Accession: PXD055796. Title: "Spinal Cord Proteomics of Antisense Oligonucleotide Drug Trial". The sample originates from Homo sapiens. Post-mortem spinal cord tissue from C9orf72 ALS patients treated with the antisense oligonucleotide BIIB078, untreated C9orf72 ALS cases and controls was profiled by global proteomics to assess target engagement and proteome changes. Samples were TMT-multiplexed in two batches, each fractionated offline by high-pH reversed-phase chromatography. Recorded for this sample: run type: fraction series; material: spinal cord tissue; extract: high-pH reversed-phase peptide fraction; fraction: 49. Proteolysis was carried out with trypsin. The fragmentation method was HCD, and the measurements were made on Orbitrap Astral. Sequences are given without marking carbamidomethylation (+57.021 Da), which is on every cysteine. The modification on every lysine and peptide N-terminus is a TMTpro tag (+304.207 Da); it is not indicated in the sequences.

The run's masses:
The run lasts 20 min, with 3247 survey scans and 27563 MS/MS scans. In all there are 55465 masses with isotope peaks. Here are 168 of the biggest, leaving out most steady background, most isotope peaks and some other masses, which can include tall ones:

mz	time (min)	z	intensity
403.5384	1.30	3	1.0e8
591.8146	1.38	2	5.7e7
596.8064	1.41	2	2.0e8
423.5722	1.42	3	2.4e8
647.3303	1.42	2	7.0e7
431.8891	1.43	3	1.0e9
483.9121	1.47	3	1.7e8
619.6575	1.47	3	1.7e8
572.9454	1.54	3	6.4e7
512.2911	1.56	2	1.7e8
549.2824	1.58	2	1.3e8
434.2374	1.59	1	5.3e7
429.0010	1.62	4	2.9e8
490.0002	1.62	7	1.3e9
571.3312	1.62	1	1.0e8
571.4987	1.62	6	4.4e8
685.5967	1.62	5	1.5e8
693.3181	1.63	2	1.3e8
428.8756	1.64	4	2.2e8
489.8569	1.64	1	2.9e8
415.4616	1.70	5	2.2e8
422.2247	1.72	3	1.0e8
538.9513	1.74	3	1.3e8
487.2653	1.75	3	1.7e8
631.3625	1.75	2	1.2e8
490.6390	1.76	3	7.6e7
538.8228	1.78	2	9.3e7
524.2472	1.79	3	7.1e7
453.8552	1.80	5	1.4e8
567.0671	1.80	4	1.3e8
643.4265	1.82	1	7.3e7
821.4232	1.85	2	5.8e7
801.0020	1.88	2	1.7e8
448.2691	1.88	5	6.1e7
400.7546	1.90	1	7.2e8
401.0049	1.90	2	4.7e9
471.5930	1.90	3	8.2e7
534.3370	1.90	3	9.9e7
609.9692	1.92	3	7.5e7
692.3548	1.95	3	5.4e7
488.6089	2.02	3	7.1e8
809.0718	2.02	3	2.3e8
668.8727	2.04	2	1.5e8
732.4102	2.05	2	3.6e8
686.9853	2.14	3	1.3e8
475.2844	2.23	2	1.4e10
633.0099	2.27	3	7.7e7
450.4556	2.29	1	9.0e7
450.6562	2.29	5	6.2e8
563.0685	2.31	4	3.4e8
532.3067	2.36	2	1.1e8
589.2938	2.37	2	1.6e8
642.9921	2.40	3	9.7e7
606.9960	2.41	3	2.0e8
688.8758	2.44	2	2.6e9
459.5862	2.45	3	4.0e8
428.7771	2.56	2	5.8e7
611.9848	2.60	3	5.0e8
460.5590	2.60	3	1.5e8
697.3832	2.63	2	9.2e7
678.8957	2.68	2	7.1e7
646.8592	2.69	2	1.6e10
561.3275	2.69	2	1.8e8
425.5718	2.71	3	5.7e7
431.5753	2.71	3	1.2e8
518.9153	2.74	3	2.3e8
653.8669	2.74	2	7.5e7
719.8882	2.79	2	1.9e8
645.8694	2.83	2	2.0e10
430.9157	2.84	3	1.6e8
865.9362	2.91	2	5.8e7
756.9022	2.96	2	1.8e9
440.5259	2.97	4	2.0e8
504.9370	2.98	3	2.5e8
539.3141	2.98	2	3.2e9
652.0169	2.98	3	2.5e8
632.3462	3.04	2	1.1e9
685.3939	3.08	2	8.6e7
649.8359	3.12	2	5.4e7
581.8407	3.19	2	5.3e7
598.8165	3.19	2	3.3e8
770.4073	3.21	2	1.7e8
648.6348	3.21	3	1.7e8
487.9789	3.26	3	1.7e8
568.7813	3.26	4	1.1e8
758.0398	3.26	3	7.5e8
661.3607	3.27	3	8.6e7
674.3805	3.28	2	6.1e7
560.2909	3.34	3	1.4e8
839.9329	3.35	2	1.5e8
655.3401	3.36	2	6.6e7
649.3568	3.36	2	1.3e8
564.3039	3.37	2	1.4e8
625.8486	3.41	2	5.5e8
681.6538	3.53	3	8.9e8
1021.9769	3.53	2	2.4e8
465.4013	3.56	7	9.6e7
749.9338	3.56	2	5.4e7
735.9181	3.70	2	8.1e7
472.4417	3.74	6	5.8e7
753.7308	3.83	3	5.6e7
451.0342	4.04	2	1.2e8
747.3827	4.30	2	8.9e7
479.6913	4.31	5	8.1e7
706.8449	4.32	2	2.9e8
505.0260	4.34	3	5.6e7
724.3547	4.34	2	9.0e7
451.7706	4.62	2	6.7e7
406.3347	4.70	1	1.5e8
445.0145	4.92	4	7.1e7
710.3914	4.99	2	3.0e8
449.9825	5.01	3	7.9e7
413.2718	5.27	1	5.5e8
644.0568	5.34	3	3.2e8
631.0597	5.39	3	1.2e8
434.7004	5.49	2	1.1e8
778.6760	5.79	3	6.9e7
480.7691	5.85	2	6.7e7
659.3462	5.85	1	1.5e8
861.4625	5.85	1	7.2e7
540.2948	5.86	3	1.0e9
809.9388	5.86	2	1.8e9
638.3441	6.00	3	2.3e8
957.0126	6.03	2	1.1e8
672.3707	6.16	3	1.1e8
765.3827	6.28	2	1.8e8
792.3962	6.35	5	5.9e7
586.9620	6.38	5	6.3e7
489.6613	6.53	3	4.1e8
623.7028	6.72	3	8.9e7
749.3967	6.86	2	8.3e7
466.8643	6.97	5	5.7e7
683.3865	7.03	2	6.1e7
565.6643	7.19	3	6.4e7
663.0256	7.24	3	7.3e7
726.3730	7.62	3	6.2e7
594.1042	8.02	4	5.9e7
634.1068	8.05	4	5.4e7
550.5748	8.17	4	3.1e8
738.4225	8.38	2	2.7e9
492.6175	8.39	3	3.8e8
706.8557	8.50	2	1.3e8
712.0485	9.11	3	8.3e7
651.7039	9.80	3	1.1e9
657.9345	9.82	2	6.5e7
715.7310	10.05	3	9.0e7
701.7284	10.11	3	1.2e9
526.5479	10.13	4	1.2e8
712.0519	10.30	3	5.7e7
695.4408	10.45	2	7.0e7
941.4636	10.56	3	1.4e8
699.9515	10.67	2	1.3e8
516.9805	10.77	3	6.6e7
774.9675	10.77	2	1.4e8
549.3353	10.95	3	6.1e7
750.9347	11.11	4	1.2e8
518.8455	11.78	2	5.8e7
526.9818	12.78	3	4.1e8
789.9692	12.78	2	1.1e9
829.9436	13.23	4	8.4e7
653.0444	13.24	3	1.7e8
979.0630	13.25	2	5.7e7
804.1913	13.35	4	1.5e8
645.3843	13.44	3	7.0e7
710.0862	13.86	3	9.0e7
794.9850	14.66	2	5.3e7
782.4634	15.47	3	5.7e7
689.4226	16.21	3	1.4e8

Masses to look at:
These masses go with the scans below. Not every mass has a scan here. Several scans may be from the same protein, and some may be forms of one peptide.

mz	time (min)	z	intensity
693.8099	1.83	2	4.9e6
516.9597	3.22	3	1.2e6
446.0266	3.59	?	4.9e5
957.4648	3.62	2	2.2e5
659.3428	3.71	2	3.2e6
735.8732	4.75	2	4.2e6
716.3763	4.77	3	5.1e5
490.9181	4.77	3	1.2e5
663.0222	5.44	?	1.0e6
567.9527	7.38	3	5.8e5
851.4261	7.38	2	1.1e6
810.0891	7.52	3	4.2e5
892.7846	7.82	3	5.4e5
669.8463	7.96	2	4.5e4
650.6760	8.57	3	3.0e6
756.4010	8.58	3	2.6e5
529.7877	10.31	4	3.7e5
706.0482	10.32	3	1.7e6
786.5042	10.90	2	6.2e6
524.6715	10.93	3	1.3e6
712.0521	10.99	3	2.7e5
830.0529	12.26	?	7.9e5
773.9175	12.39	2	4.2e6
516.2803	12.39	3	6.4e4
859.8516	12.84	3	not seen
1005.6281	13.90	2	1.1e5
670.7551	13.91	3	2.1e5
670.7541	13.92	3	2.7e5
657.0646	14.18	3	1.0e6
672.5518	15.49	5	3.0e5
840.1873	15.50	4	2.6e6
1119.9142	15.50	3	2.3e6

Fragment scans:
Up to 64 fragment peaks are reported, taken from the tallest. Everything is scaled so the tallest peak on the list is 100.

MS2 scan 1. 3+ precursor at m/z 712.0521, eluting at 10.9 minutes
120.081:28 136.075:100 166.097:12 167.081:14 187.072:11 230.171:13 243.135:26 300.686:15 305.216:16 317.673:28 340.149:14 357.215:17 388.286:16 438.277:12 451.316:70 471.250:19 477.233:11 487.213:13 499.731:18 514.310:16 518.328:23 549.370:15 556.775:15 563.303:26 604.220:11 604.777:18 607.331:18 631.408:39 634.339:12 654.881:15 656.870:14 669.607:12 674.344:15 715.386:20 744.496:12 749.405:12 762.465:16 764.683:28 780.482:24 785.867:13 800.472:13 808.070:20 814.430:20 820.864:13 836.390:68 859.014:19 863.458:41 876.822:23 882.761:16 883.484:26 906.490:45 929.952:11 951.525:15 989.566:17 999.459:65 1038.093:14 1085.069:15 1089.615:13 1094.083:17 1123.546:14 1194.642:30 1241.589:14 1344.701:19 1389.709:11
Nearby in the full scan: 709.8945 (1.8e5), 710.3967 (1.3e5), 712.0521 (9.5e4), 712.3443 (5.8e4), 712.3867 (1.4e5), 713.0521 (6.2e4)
Proposed peptide: EEASDYLELDTIK
Conf.: 99%
Source protein: Endoplasmin (HSP90B1, P14625)
Labelled peaks: {"136.075": "imm(Y)", "451.316": "y1", "836.390": "b5", "999.459": "b6", "563.303": "b2", "780.482": "y4", "305.216": "tag ion", "762.465": "y4-H2O", "1241.589": "b8", "438.277": "y5-H2O++", "634.339": "b3"}

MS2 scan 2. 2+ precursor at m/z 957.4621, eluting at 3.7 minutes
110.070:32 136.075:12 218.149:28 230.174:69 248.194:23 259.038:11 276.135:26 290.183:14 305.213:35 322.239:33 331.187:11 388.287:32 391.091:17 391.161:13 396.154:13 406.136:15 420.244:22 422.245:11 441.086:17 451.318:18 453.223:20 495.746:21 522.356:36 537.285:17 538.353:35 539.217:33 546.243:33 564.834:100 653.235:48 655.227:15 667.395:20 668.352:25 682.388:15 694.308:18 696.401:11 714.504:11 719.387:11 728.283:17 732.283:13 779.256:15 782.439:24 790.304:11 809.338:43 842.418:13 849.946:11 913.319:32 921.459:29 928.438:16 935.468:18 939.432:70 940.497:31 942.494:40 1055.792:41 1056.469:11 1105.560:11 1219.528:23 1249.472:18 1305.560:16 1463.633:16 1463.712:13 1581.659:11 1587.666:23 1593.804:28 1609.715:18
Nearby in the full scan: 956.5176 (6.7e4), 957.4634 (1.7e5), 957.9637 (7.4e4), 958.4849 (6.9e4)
Proposed peptide: N(+0.98)CNDFQYESK
Conf.: 65%
Close rivals: something else, probability 35%
Source protein: 14-3-3 protein eta (YWHAH, Q04917), if the peptide is right
Labelled peaks: {"809.338": "b4", "538.353": "y2", "305.213": "tag ion", "940.497": "y5-H2O", "420.244": "b1", "667.395": "y3", "451.318": "y1", "694.308": "b3", "1463.633": "b9", "136.075": "imm(Y)"}

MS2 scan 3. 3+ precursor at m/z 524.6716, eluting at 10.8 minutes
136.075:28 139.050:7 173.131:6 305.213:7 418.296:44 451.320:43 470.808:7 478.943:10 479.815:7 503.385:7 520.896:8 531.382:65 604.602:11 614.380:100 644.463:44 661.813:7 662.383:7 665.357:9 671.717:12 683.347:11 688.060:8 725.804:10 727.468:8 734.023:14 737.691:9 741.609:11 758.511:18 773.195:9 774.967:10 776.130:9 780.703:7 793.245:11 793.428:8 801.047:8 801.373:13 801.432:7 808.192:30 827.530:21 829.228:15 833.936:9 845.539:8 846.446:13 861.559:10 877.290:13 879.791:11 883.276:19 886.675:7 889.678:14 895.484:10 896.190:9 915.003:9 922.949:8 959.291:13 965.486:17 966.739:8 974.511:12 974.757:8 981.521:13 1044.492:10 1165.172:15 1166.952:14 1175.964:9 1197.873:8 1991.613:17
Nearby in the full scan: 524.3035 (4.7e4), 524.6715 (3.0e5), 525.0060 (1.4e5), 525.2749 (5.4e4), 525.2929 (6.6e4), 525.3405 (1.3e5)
Proposed peptide: LIINSLYK
Conf.: 99%
Source protein: Endoplasmin (HSP90B1, P14625)
Labelled peaks: {"614.380": "y2", "531.382": "b2", "644.463": "b3", "418.296": "b1", "451.320": "y1", "136.075": "imm(Y)", "827.530": "b5-H2O", "758.511": "b4", "845.539": "b5", "727.468": "y3", "305.213": "tag ion", "503.385": "a2"}

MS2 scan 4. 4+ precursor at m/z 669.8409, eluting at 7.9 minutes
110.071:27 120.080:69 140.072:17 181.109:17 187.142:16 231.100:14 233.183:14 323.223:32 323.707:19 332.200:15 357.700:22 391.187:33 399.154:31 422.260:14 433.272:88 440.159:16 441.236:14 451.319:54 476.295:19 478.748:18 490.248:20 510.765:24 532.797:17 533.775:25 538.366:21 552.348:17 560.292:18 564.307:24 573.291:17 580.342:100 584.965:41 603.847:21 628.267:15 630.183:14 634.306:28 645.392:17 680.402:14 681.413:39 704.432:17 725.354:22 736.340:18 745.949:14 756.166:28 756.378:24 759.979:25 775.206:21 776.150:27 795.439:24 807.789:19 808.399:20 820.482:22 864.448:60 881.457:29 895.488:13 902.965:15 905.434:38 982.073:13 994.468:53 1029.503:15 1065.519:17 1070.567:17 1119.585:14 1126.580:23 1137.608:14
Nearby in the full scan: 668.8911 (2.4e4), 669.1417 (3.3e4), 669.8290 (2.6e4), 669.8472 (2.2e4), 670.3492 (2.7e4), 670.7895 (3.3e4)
Proposed peptide: QFPEDGSVCTLPTEETEK isolated at M+1
Conf.: 80%
Close rivals: something else, probability 20%
Source protein: Spondin-1 (SPON1, Q9HCB6), if the peptide is right
Labelled peaks: {"580.342": "b2", "433.272": "b1", "120.080": "imm(F)", "451.319": "y1", "681.413": "y3", "399.154": "int(PEDG)", "756.378": "y10++", "560.292": "y7-H2O++", "552.348": "a2", "1065.519": "b7", "332.200": "y3-H2O++", "1137.608": "y7", "441.236": "int(LPTE)", "1119.585": "y7-H2O"}

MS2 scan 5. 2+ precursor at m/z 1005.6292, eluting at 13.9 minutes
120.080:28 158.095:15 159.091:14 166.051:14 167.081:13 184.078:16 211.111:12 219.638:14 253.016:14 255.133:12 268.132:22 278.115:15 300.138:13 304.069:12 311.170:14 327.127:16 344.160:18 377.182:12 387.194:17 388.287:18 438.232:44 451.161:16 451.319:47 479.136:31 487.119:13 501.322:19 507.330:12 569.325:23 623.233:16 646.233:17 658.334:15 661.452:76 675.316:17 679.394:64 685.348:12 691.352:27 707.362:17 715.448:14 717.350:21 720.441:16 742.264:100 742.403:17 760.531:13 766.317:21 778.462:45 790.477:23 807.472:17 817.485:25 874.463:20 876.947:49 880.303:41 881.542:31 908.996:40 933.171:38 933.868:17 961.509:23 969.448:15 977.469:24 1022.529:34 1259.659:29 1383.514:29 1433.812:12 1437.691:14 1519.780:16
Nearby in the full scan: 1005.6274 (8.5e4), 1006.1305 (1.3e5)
Proposed peptide: SSLSVPYVIVPLK
Conf.: 90%
Source protein: Complement C3 (C3, P01024)
Labelled peaks: {"661.452": "y3", "679.394": "b4", "451.319": "y1", "778.462": "b5", "760.531": "y4"}

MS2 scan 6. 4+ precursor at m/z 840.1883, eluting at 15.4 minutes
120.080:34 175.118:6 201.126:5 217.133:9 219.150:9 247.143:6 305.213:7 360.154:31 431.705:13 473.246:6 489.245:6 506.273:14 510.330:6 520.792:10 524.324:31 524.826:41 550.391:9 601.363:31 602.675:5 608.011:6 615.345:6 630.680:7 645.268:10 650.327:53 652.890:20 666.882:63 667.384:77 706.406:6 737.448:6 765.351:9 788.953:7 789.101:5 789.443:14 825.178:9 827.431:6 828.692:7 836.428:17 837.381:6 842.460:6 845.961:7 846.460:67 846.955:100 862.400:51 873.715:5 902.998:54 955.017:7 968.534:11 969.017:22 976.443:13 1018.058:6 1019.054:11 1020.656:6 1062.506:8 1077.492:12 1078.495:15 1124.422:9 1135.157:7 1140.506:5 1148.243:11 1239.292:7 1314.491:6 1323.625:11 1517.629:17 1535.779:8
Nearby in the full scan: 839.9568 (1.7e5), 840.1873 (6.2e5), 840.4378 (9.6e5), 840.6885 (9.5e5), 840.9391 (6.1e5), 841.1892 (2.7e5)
Proposed peptide: YFKPGMPFDLMVFVTNPDGSPAYR
Conf.: 99%
Source protein: Complement C3 (C3, P01024)
Labelled peaks: {"846.955": "b9++ 13C", "667.384": "b6++ 13C", "846.460": "b9++", "666.882": "b6++", "902.998": "b10++", "650.327": "y6", "862.400": "y8", "120.080": "imm(F)", "601.363": "b5++", "360.154": "int(PFD)", "524.324": "b3++", "1078.495": "y10 13C", "506.273": "y4", "431.705": "y8++", "976.443": "y9", "1077.492": "y10", "1323.625": "y12", "645.268": "int(PGMPFD)", "219.150": "int(VF-CO)", "765.351": "y7", "305.213": "tag ion", "788.953": "b8++", "175.118": "y1", "706.406": "b7-H2O++", "489.245": "y4-NH3", "615.345": "b2", "247.143": "int(VF)", "1018.058": "b12++"}

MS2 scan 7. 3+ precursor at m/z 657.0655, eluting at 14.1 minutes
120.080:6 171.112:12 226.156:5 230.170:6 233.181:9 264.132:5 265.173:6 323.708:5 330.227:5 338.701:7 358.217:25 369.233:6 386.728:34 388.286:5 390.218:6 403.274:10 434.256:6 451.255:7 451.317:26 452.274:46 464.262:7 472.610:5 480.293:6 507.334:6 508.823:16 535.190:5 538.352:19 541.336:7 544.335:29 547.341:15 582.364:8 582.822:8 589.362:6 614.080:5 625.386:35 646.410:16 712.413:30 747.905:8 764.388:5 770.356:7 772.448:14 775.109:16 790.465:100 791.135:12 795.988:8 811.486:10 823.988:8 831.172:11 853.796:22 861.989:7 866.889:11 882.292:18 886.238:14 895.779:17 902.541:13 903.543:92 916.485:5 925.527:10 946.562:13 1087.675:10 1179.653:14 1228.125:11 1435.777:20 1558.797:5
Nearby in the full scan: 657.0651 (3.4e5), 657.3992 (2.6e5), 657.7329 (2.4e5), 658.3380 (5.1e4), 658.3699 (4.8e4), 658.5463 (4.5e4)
Proposed peptide: EIVSGLLAAVSSSK
Conf.: 99%
Source protein: Protein ITPRID2 (ITPRID2, P28290)
Labelled peaks: {"790.465": "b5", "903.543": "b6", "625.386": "y3", "712.413": "y4", "451.317": "y1", "538.352": "y2", "646.410": "b3", "547.341": "b2", "772.448": "b5-H2O", "1087.675": "b8", "811.486": "y5", "434.256": "b1"}

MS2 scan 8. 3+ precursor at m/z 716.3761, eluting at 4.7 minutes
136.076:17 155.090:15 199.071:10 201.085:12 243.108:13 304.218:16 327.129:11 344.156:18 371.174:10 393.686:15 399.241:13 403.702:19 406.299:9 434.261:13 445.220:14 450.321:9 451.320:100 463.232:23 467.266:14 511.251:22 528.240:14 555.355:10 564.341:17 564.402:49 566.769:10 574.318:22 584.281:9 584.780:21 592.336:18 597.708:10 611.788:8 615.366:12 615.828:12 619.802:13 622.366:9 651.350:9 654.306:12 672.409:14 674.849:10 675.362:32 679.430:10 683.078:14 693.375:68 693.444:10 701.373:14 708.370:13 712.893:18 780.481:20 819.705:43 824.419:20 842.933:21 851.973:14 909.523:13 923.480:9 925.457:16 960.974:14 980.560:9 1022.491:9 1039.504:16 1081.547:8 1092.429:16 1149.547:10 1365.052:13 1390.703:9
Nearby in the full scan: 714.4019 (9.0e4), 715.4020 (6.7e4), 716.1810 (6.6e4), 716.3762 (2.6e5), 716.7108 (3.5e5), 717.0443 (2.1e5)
Proposed peptide: EASTMTNQAESEIK
Conf.: 99%
Source protein: G protein-regulated inducer of neurite outgrowth 3 (GPRIN3, Q6ZVF9)
Labelled peaks: {"451.320": "y1", "693.375": "b4", "564.402": "y2", "675.362": "b4-H2O", "574.318": "b3-H2O", "780.481": "y4", "824.419": "b5", "344.156": "int(TNQ)", "592.336": "b3", "564.341": "a3", "925.457": "b6", "1039.504": "b7", "434.261": "b1", "909.523": "y5", "243.108": "int(NQ)", "201.085": "int(AE)", "1149.547": "b8-H2O", "693.444": "y3", "1022.491": "b7-NH3", "980.560": "y6"}

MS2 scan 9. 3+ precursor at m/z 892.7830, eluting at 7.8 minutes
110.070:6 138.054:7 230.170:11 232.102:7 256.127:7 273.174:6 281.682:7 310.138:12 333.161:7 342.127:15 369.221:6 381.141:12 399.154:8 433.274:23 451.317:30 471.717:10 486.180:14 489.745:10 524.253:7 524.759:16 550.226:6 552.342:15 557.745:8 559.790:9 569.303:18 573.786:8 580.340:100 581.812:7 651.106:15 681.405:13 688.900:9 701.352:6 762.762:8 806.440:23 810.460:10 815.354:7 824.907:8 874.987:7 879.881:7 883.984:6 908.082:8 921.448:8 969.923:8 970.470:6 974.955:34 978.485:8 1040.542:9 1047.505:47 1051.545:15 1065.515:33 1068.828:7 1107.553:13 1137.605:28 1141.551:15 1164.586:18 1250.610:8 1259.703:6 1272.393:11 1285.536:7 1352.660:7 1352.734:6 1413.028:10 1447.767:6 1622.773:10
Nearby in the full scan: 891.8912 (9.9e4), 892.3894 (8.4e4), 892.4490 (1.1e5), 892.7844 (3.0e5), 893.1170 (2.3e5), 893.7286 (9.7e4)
Proposed peptide: QFPEDGSVCTLPTEETEK isolated at M+1
Conf.: 99%
Source protein: Spondin-1 (SPON1, Q9HCB6)
Labelled peaks: {"580.340": "b2", "1047.505": "b7-H2O", "1065.515": "b7", "451.317": "y1", "1137.605": "y7", "806.440": "b4", "433.274": "b1", "1164.586": "b8", "569.303": "y7++", "342.127": "int(PED)", "552.342": "a2", "486.180": "int(PEDGS)", "681.405": "y3", "810.460": "y4", "1040.542": "y6", "921.448": "b5", "399.154": "int(PEDG)", "978.485": "b6", "281.682": "y2-H2O++"}

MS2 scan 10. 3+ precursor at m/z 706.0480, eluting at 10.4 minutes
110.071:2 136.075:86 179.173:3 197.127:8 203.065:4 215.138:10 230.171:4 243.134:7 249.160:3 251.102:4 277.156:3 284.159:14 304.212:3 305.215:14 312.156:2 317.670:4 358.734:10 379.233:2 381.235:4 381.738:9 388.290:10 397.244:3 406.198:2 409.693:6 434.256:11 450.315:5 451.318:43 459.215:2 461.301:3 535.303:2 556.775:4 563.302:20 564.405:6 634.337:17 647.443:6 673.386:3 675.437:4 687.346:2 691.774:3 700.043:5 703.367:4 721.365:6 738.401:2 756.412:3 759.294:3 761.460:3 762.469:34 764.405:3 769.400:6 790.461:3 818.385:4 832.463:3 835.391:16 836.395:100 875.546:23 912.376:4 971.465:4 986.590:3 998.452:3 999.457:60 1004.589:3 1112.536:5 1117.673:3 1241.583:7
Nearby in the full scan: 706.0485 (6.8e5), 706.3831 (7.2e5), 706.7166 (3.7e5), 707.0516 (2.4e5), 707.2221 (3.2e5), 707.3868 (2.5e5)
Against scan 1, this peptide measures about 18.01 Da lighter. The peaks in common include scan 1's b2, b3, b5, b6, b8 and y1. Shifted by that mass: that scan's y4 to 762.469.
Proposed peptide: EEASDYLELDT(-18.01)IK
Conf.: 85%
Close rivals: something else, probability 15%
Source protein: Endoplasmin (HSP90B1, P14625)
Labelled peaks: {"836.395": "b5", "136.075": "imm(Y)", "999.457": "b6", "451.318": "y1", "762.469": "y4", "875.546": "y5", "563.302": "b2", "634.337": "b3", "305.215": "tag ion", "434.256": "b1", "215.138": "int(LE-CO)", "381.738": "y4++", "197.127": "int(T(-18.01)I)", "243.134": "int(LE)", "1241.583": "b8", "564.405": "y2", "721.365": "b4", "647.443": "y3", "700.043": "prec-H2O+++", "1112.536": "b7", "971.465": "a6", "703.367": "b4-H2O", "818.385": "b5-H2O", "203.065": "int(SD)", "249.160": "int(YL-CO)", "277.156": "int(YL)", "986.590": "y6-H2O", "1004.589": "y6", "1117.673": "y7", "312.156": "int(LDT(-18.01))", "535.303": "a2", "406.198": "int(YLE)"}

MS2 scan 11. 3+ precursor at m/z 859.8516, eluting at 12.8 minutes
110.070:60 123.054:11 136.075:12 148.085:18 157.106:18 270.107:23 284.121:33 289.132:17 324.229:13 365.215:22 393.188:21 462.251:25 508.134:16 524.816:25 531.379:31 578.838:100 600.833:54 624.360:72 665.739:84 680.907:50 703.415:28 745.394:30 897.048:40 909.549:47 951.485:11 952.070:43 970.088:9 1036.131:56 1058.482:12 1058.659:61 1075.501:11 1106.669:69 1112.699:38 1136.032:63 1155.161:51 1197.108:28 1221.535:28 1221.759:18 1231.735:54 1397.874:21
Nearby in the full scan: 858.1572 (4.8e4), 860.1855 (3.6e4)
Proposed peptide: no reliable match

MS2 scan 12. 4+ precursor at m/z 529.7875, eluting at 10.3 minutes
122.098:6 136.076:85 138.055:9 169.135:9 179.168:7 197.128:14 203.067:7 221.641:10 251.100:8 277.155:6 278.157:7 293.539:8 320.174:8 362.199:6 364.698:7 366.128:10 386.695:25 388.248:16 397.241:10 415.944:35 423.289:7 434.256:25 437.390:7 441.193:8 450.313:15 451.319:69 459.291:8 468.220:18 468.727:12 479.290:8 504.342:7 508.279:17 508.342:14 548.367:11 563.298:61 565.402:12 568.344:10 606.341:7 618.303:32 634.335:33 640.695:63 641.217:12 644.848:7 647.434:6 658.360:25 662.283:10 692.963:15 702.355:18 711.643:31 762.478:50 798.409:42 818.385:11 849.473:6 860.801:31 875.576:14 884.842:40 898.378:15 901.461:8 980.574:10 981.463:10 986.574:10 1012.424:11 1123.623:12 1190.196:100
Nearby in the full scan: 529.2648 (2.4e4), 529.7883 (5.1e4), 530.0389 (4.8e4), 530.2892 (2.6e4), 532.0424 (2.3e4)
The same neutral mass and time as scan 10, whose b2, b3, y3 and y4 recur. So it is probably the same peptide, although on its own this scan gives no match.
Proposed peptide: unidentified

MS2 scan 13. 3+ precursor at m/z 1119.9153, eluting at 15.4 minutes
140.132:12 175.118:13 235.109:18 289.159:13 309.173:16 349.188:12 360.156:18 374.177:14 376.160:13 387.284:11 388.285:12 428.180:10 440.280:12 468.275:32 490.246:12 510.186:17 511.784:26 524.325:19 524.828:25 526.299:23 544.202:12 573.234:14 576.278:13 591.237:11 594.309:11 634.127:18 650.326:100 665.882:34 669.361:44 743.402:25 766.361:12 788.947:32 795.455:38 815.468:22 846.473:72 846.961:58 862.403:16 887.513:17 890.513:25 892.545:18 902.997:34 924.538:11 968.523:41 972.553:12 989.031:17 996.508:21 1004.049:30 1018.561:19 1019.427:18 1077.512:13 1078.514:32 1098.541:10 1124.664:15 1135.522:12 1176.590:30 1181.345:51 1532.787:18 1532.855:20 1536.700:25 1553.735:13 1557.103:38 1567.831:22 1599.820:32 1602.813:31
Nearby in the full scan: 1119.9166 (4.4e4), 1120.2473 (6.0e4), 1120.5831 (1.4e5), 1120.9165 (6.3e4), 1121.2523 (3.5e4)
Same neutral mass as scan 6, in a different charge state and at about the same time. Shared peaks include scan 6's b3++, b8++, b9++, b10++, y1, y6, y8 and y10.
Proposed peptide: YFKPGMPFDLMVFVTNPDGSPAYR
Conf.: 90%
Source protein: Complement C3 (C3, P01024)
Labelled peaks: {"650.326": "y6", "846.473": "b9++", "968.523": "b11++", "902.997": "b10++", "788.947": "b8++", "468.275": "b1", "1536.700": "y14-NH3", "524.325": "b3++", "360.156": "int(PFD)", "862.403": "y8", "374.177": "y7-H2O++", "1553.735": "y14", "1077.512": "y10", "175.118": "y1", "576.278": "y5-NH3", "440.280": "a1", "428.180": "int(TNPD)"}

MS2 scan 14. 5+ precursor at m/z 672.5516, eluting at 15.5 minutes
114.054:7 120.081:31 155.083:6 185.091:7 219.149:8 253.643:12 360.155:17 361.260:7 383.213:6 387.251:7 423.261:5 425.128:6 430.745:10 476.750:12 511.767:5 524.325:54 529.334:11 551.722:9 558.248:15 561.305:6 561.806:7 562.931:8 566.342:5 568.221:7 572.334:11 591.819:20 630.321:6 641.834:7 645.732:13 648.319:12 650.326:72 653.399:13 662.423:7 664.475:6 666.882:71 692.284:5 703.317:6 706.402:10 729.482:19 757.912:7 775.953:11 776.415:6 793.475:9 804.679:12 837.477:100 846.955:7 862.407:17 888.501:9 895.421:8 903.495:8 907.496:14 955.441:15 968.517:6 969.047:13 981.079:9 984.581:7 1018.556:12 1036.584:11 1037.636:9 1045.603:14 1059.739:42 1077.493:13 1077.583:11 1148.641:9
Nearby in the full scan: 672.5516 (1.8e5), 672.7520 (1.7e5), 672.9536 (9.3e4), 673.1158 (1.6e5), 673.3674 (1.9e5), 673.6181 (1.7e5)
Proposed peptide: YFKPGMPFDLMVFVTNPDGSPAYR isolated at M+1
Conf.: 85%
Close rivals: something else, probability 15%
Source protein: Complement C3 (C3, P01024)
Labelled peaks: {"650.326": "y6", "666.882": "b6++", "524.325": "b3++", "120.081": "imm(F)", "360.155": "int(PFD)", "862.407": "y8", "1077.493": "y10", "253.643": "y4++", "706.402": "b7-H2O++", "968.517": "b11++"}

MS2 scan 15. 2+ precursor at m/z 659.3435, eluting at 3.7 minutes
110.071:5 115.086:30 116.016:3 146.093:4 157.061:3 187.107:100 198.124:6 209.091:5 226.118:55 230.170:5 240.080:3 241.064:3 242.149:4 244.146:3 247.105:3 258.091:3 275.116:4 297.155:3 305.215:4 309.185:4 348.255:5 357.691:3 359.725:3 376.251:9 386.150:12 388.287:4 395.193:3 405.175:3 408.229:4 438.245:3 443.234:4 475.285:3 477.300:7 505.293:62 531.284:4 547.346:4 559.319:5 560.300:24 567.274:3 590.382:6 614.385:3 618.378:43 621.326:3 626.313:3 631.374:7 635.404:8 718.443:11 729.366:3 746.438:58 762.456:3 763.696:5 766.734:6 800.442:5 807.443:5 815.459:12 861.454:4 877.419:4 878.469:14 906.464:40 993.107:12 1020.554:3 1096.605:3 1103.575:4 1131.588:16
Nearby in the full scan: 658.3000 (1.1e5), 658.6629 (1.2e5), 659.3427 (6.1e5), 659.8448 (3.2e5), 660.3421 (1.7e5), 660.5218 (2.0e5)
Proposed peptide: AELQCPQPA
Conf.: 98%
Source protein: Complement C3 (C3, P01024)
Labelled peaks: {"187.107": "y2", "505.293": "b2", "746.438": "b4", "226.118": "int(PQ)", "618.378": "b3", "906.464": "b5", "1131.588": "b7", "878.469": "a5", "386.150": "int(QCP)", "718.443": "a4", "376.251": "b1", "477.300": "a2", "590.382": "a3", "198.124": "int(PQ-CO)", "348.255": "a1", "305.215": "tag ion", "242.149": "int(LQ)", "395.193": "y4-NH3", "297.155": "y3-H2O", "258.091": "int(CP)"}

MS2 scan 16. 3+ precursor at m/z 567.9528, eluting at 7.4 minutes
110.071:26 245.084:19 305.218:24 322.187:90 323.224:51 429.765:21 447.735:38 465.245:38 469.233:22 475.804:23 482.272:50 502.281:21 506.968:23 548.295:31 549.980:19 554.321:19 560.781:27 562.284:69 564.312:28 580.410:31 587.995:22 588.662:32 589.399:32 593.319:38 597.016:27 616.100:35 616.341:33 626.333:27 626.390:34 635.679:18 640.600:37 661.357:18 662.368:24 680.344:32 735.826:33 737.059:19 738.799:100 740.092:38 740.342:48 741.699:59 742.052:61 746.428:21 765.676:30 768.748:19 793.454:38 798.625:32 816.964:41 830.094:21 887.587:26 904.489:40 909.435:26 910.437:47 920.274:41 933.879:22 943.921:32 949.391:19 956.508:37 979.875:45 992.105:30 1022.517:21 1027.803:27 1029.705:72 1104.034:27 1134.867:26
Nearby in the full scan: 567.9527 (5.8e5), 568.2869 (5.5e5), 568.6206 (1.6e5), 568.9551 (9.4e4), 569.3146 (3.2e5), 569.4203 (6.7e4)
Proposed peptide: CQSLTEDLEFR
Conf.: 90%
Source protein: Lamin-B1 (LMNB1, P20700)
Labelled peaks: {"322.187": "y2", "562.284": "prec-NH3+++", "465.245": "b1", "680.344": "b3", "564.312": "y4", "909.435": "y7", "1022.517": "y8"}

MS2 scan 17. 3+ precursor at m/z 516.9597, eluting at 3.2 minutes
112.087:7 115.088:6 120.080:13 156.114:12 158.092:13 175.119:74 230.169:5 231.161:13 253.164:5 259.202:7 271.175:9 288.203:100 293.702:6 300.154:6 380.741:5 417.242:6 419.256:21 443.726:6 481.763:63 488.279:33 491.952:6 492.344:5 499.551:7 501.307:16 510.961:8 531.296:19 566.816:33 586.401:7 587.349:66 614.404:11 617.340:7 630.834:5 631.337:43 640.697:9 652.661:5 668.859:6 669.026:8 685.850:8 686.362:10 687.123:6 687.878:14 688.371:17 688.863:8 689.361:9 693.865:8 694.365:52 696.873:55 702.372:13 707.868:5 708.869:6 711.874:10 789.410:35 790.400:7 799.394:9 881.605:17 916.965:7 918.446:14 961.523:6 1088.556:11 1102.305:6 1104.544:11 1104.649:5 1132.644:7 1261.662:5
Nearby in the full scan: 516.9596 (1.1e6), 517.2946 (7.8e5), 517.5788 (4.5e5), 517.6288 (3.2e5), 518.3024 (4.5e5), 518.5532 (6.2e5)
Proposed peptide: RGLESDVAELR
Conf.: 99%
Source protein: Lamin-B2 (LMNB2, Q03252)
Labelled peaks: {"288.203": "y2", "175.119": "y1", "587.349": "y5", "481.763": "b6++", "631.337": "b9++", "789.410": "y7", "488.279": "y4", "566.816": "b8++", "531.296": "b7++", "501.307": "b2-NH3", "918.446": "y8", "687.878": "b10++", "702.372": "y6", "158.092": "y1-NH3", "231.161": "b1++", "1088.556": "y10", "271.175": "y2-NH3", "510.961": "prec-H2O+++", "112.087": "imm(R-NH3)", "417.242": "y3", "300.154": "int(GLE)", "1261.662": "b9"}

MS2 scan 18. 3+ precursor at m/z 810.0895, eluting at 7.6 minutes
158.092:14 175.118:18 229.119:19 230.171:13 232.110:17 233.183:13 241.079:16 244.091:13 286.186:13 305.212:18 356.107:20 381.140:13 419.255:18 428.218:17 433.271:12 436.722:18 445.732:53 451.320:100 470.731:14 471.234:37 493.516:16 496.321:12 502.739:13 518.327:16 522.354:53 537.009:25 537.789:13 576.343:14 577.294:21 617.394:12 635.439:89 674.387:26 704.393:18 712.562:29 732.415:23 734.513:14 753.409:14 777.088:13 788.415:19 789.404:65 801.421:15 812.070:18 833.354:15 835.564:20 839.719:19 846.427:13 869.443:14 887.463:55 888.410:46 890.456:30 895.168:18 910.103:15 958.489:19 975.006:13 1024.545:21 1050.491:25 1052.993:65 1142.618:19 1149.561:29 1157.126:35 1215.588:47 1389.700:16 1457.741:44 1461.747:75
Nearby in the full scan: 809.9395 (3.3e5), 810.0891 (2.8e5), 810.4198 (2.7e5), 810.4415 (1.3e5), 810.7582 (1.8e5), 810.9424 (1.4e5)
Proposed peptide: NSPADTCVEEDATVLAK
Conf.: 99%
Source protein: Serine-rich coiled-coil domain-containing protein 2 (CCSER2, Q9H7U1)
Labelled peaks: {"451.320": "y1", "635.439": "y3", "789.404": "b5", "522.354": "y2", "890.456": "b6", "1149.561": "b8", "674.387": "b4", "1050.491": "b7", "835.564": "y5", "419.255": "b1", "869.443": "y13-NH3++", "734.513": "y4"}

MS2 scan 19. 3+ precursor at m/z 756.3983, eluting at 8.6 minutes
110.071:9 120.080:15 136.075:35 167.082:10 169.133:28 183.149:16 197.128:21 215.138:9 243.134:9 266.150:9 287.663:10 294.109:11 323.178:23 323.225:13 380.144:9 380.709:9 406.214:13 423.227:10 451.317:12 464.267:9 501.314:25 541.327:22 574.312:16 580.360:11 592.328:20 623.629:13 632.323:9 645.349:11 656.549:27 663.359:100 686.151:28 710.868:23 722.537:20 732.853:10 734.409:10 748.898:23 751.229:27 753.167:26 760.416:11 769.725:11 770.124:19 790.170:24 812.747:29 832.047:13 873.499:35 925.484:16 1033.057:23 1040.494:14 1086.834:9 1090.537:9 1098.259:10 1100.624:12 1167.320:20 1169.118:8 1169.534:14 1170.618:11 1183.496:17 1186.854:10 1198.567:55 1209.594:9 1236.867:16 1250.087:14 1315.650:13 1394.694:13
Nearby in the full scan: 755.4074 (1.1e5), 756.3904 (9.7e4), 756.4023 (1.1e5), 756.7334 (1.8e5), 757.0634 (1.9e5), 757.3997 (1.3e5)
Proposed peptide: AESAPLPVSADDT(-18.01)PEVLNR
Conf.: 20%
Close rivals: AESAPLPVSADD(-18.01)TPEVLNR, probability 10%; AESAPLPVSADDTPE(-18.01)VLNR, probability 5%; something else, probability 65%
Localization is not certain.
Source protein: Phosphatidate cytidylyltransferase 2 (CDS2, O95674), if the peptide is right
Labelled peaks for the leading candidate: {"663.359": "b4", "1198.567": "y11", "873.499": "b6", "501.314": "y4", "592.328": "b3", "925.484": "y8", "574.312": "b3-H2O", "1040.494": "y9", "1394.694": "y13", "760.416": "b5", "645.349": "b4-H2O"}

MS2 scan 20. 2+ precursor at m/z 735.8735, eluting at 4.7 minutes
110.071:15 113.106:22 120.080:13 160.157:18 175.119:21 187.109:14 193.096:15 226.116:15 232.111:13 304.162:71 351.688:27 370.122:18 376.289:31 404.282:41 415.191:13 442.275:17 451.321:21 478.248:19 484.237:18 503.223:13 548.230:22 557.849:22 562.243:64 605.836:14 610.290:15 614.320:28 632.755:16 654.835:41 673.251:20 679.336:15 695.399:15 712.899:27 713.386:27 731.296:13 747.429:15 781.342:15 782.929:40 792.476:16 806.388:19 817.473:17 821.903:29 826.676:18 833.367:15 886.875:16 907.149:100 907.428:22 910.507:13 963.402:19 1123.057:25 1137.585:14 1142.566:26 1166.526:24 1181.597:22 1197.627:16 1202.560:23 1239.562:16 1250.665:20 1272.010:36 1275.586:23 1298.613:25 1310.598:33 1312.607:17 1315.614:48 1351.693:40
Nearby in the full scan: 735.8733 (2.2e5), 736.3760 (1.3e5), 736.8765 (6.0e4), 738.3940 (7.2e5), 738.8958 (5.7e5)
Proposed peptide: VSFGVDEEER
Conf.: 99%
Source protein: MICOS complex subunit MIC25 (CHCHD6, Q9BRQ6)
Labelled peaks: {"304.162": "y2", "562.243": "y4", "404.282": "b1", "376.289": "a1", "175.119": "y1", "963.402": "y8-NH3", "695.399": "b4", "833.367": "y7", "415.191": "y3-H2O", "120.080": "imm(F)"}

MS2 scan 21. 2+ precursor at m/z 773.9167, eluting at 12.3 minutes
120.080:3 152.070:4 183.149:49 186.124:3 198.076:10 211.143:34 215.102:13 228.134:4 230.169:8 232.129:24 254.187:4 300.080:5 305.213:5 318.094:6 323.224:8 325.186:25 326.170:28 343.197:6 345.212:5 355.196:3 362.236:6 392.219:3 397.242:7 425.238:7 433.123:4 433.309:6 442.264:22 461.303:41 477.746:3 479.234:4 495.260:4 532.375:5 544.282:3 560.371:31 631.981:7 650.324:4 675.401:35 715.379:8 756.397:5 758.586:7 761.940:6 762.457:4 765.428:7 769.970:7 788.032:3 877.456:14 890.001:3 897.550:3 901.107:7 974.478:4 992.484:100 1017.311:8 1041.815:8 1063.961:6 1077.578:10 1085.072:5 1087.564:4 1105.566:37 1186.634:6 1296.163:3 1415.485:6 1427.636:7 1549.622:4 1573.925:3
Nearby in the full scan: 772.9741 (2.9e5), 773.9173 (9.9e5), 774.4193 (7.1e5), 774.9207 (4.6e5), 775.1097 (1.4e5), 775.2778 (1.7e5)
Proposed peptide: GVVDSDDLPLNV
Conf.: 99%
Source protein: Endoplasmin (HSP90B1, P14625)
Labelled peaks: {"992.484": "b7", "183.149": "int(LP-CO)", "461.303": "b2", "1105.566": "b8", "675.401": "b4", "211.143": "int(LP)", "560.371": "b3", "326.170": "int(DLP)", "325.186": "int(PLN)", "232.129": "y2", "442.264": "y4", "877.456": "b6", "215.102": "y2-NH3", "1077.578": "a8", "425.238": "y4-NH3", "362.236": "b1", "318.094": "int(DSD)", "433.309": "a2", "345.212": "y3", "532.375": "a3", "300.080": "int(DSD-H2O)", "305.213": "tag ion", "1087.564": "b8-H2O", "974.478": "b7-H2O", "228.134": "int(LN)"}

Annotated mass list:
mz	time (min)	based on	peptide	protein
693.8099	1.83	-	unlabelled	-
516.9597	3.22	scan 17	RGLESDVAELR	LMNB2
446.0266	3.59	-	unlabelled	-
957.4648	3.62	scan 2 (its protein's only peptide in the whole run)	N(+0.98)CNDFQYESK (uncertain)	YWHAH, if the peptide is right (rests on one peptide)
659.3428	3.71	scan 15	AELQCPQPA	C3
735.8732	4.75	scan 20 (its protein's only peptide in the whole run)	VSFGVDEEER	CHCHD6 (rests on one peptide)
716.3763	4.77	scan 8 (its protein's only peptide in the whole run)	EASTMTNQAESEIK	GPRIN3 (rests on one peptide)
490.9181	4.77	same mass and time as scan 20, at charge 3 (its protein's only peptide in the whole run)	VSFGVDEEER	CHCHD6 (rests on one peptide)
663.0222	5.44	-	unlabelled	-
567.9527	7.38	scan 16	CQSLTEDLEFR	LMNB1
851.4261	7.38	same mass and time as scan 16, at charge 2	CQSLTEDLEFR	LMNB1
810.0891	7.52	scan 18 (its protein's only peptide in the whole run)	NSPADTCVEEDATVLAK	CCSER2 (rests on one peptide)
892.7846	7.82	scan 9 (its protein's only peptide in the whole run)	QFPEDGSVCTLPTEETEK isolated at M+1	SPON1 (rests on one peptide)
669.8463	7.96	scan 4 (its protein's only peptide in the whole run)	QFPEDGSVCTLPTEETEK isolated at M+1 (uncertain)	SPON1, if the peptide is right (rests on one peptide)
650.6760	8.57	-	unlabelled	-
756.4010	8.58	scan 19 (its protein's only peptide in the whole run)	AESAPLPVSADDT(-18.01)PEVLNR (only a guess)	CDS2, if the peptide is right (rests on one peptide)
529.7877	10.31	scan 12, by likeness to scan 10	EEASDYLELDT(-18.01)IK	HSP90B1
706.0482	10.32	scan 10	EEASDYLELDT(-18.01)IK	HSP90B1
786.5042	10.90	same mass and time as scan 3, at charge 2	LIINSLYK	HSP90B1
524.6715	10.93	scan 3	LIINSLYK	HSP90B1
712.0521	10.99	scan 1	EEASDYLELDTIK	HSP90B1
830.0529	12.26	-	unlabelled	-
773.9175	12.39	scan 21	GVVDSDDLPLNV	HSP90B1
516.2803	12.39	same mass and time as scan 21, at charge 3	GVVDSDDLPLNV	HSP90B1
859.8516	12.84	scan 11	unlabelled	-
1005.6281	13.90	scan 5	SSLSVPYVIVPLK	C3
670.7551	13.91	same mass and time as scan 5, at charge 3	SSLSVPYVIVPLK	C3
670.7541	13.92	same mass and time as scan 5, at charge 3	SSLSVPYVIVPLK	C3
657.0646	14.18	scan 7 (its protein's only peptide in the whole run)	EIVSGLLAAVSSSK	ITPRID2 (rests on one peptide)
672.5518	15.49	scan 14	YFKPGMPFDLMVFVTNPDGSPAYR isolated at M+1	C3
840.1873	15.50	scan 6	YFKPGMPFDLMVFVTNPDGSPAYR	C3
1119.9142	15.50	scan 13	YFKPGMPFDLMVFVTNPDGSPAYR	C3

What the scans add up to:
- Scans 1, 3, 10 and 21: 3 peptides of Endoplasmin (HSP90B1, P14625). These scans cover residues 88-95, 253-265 and 435-446 of its 803 residues.
- Scans 5, 6, 13, 14 and 15: 3 peptides of Complement C3 (C3, P01024). These scans cover residues 363-386, 658-666 and 892-904 of its 1663 residues.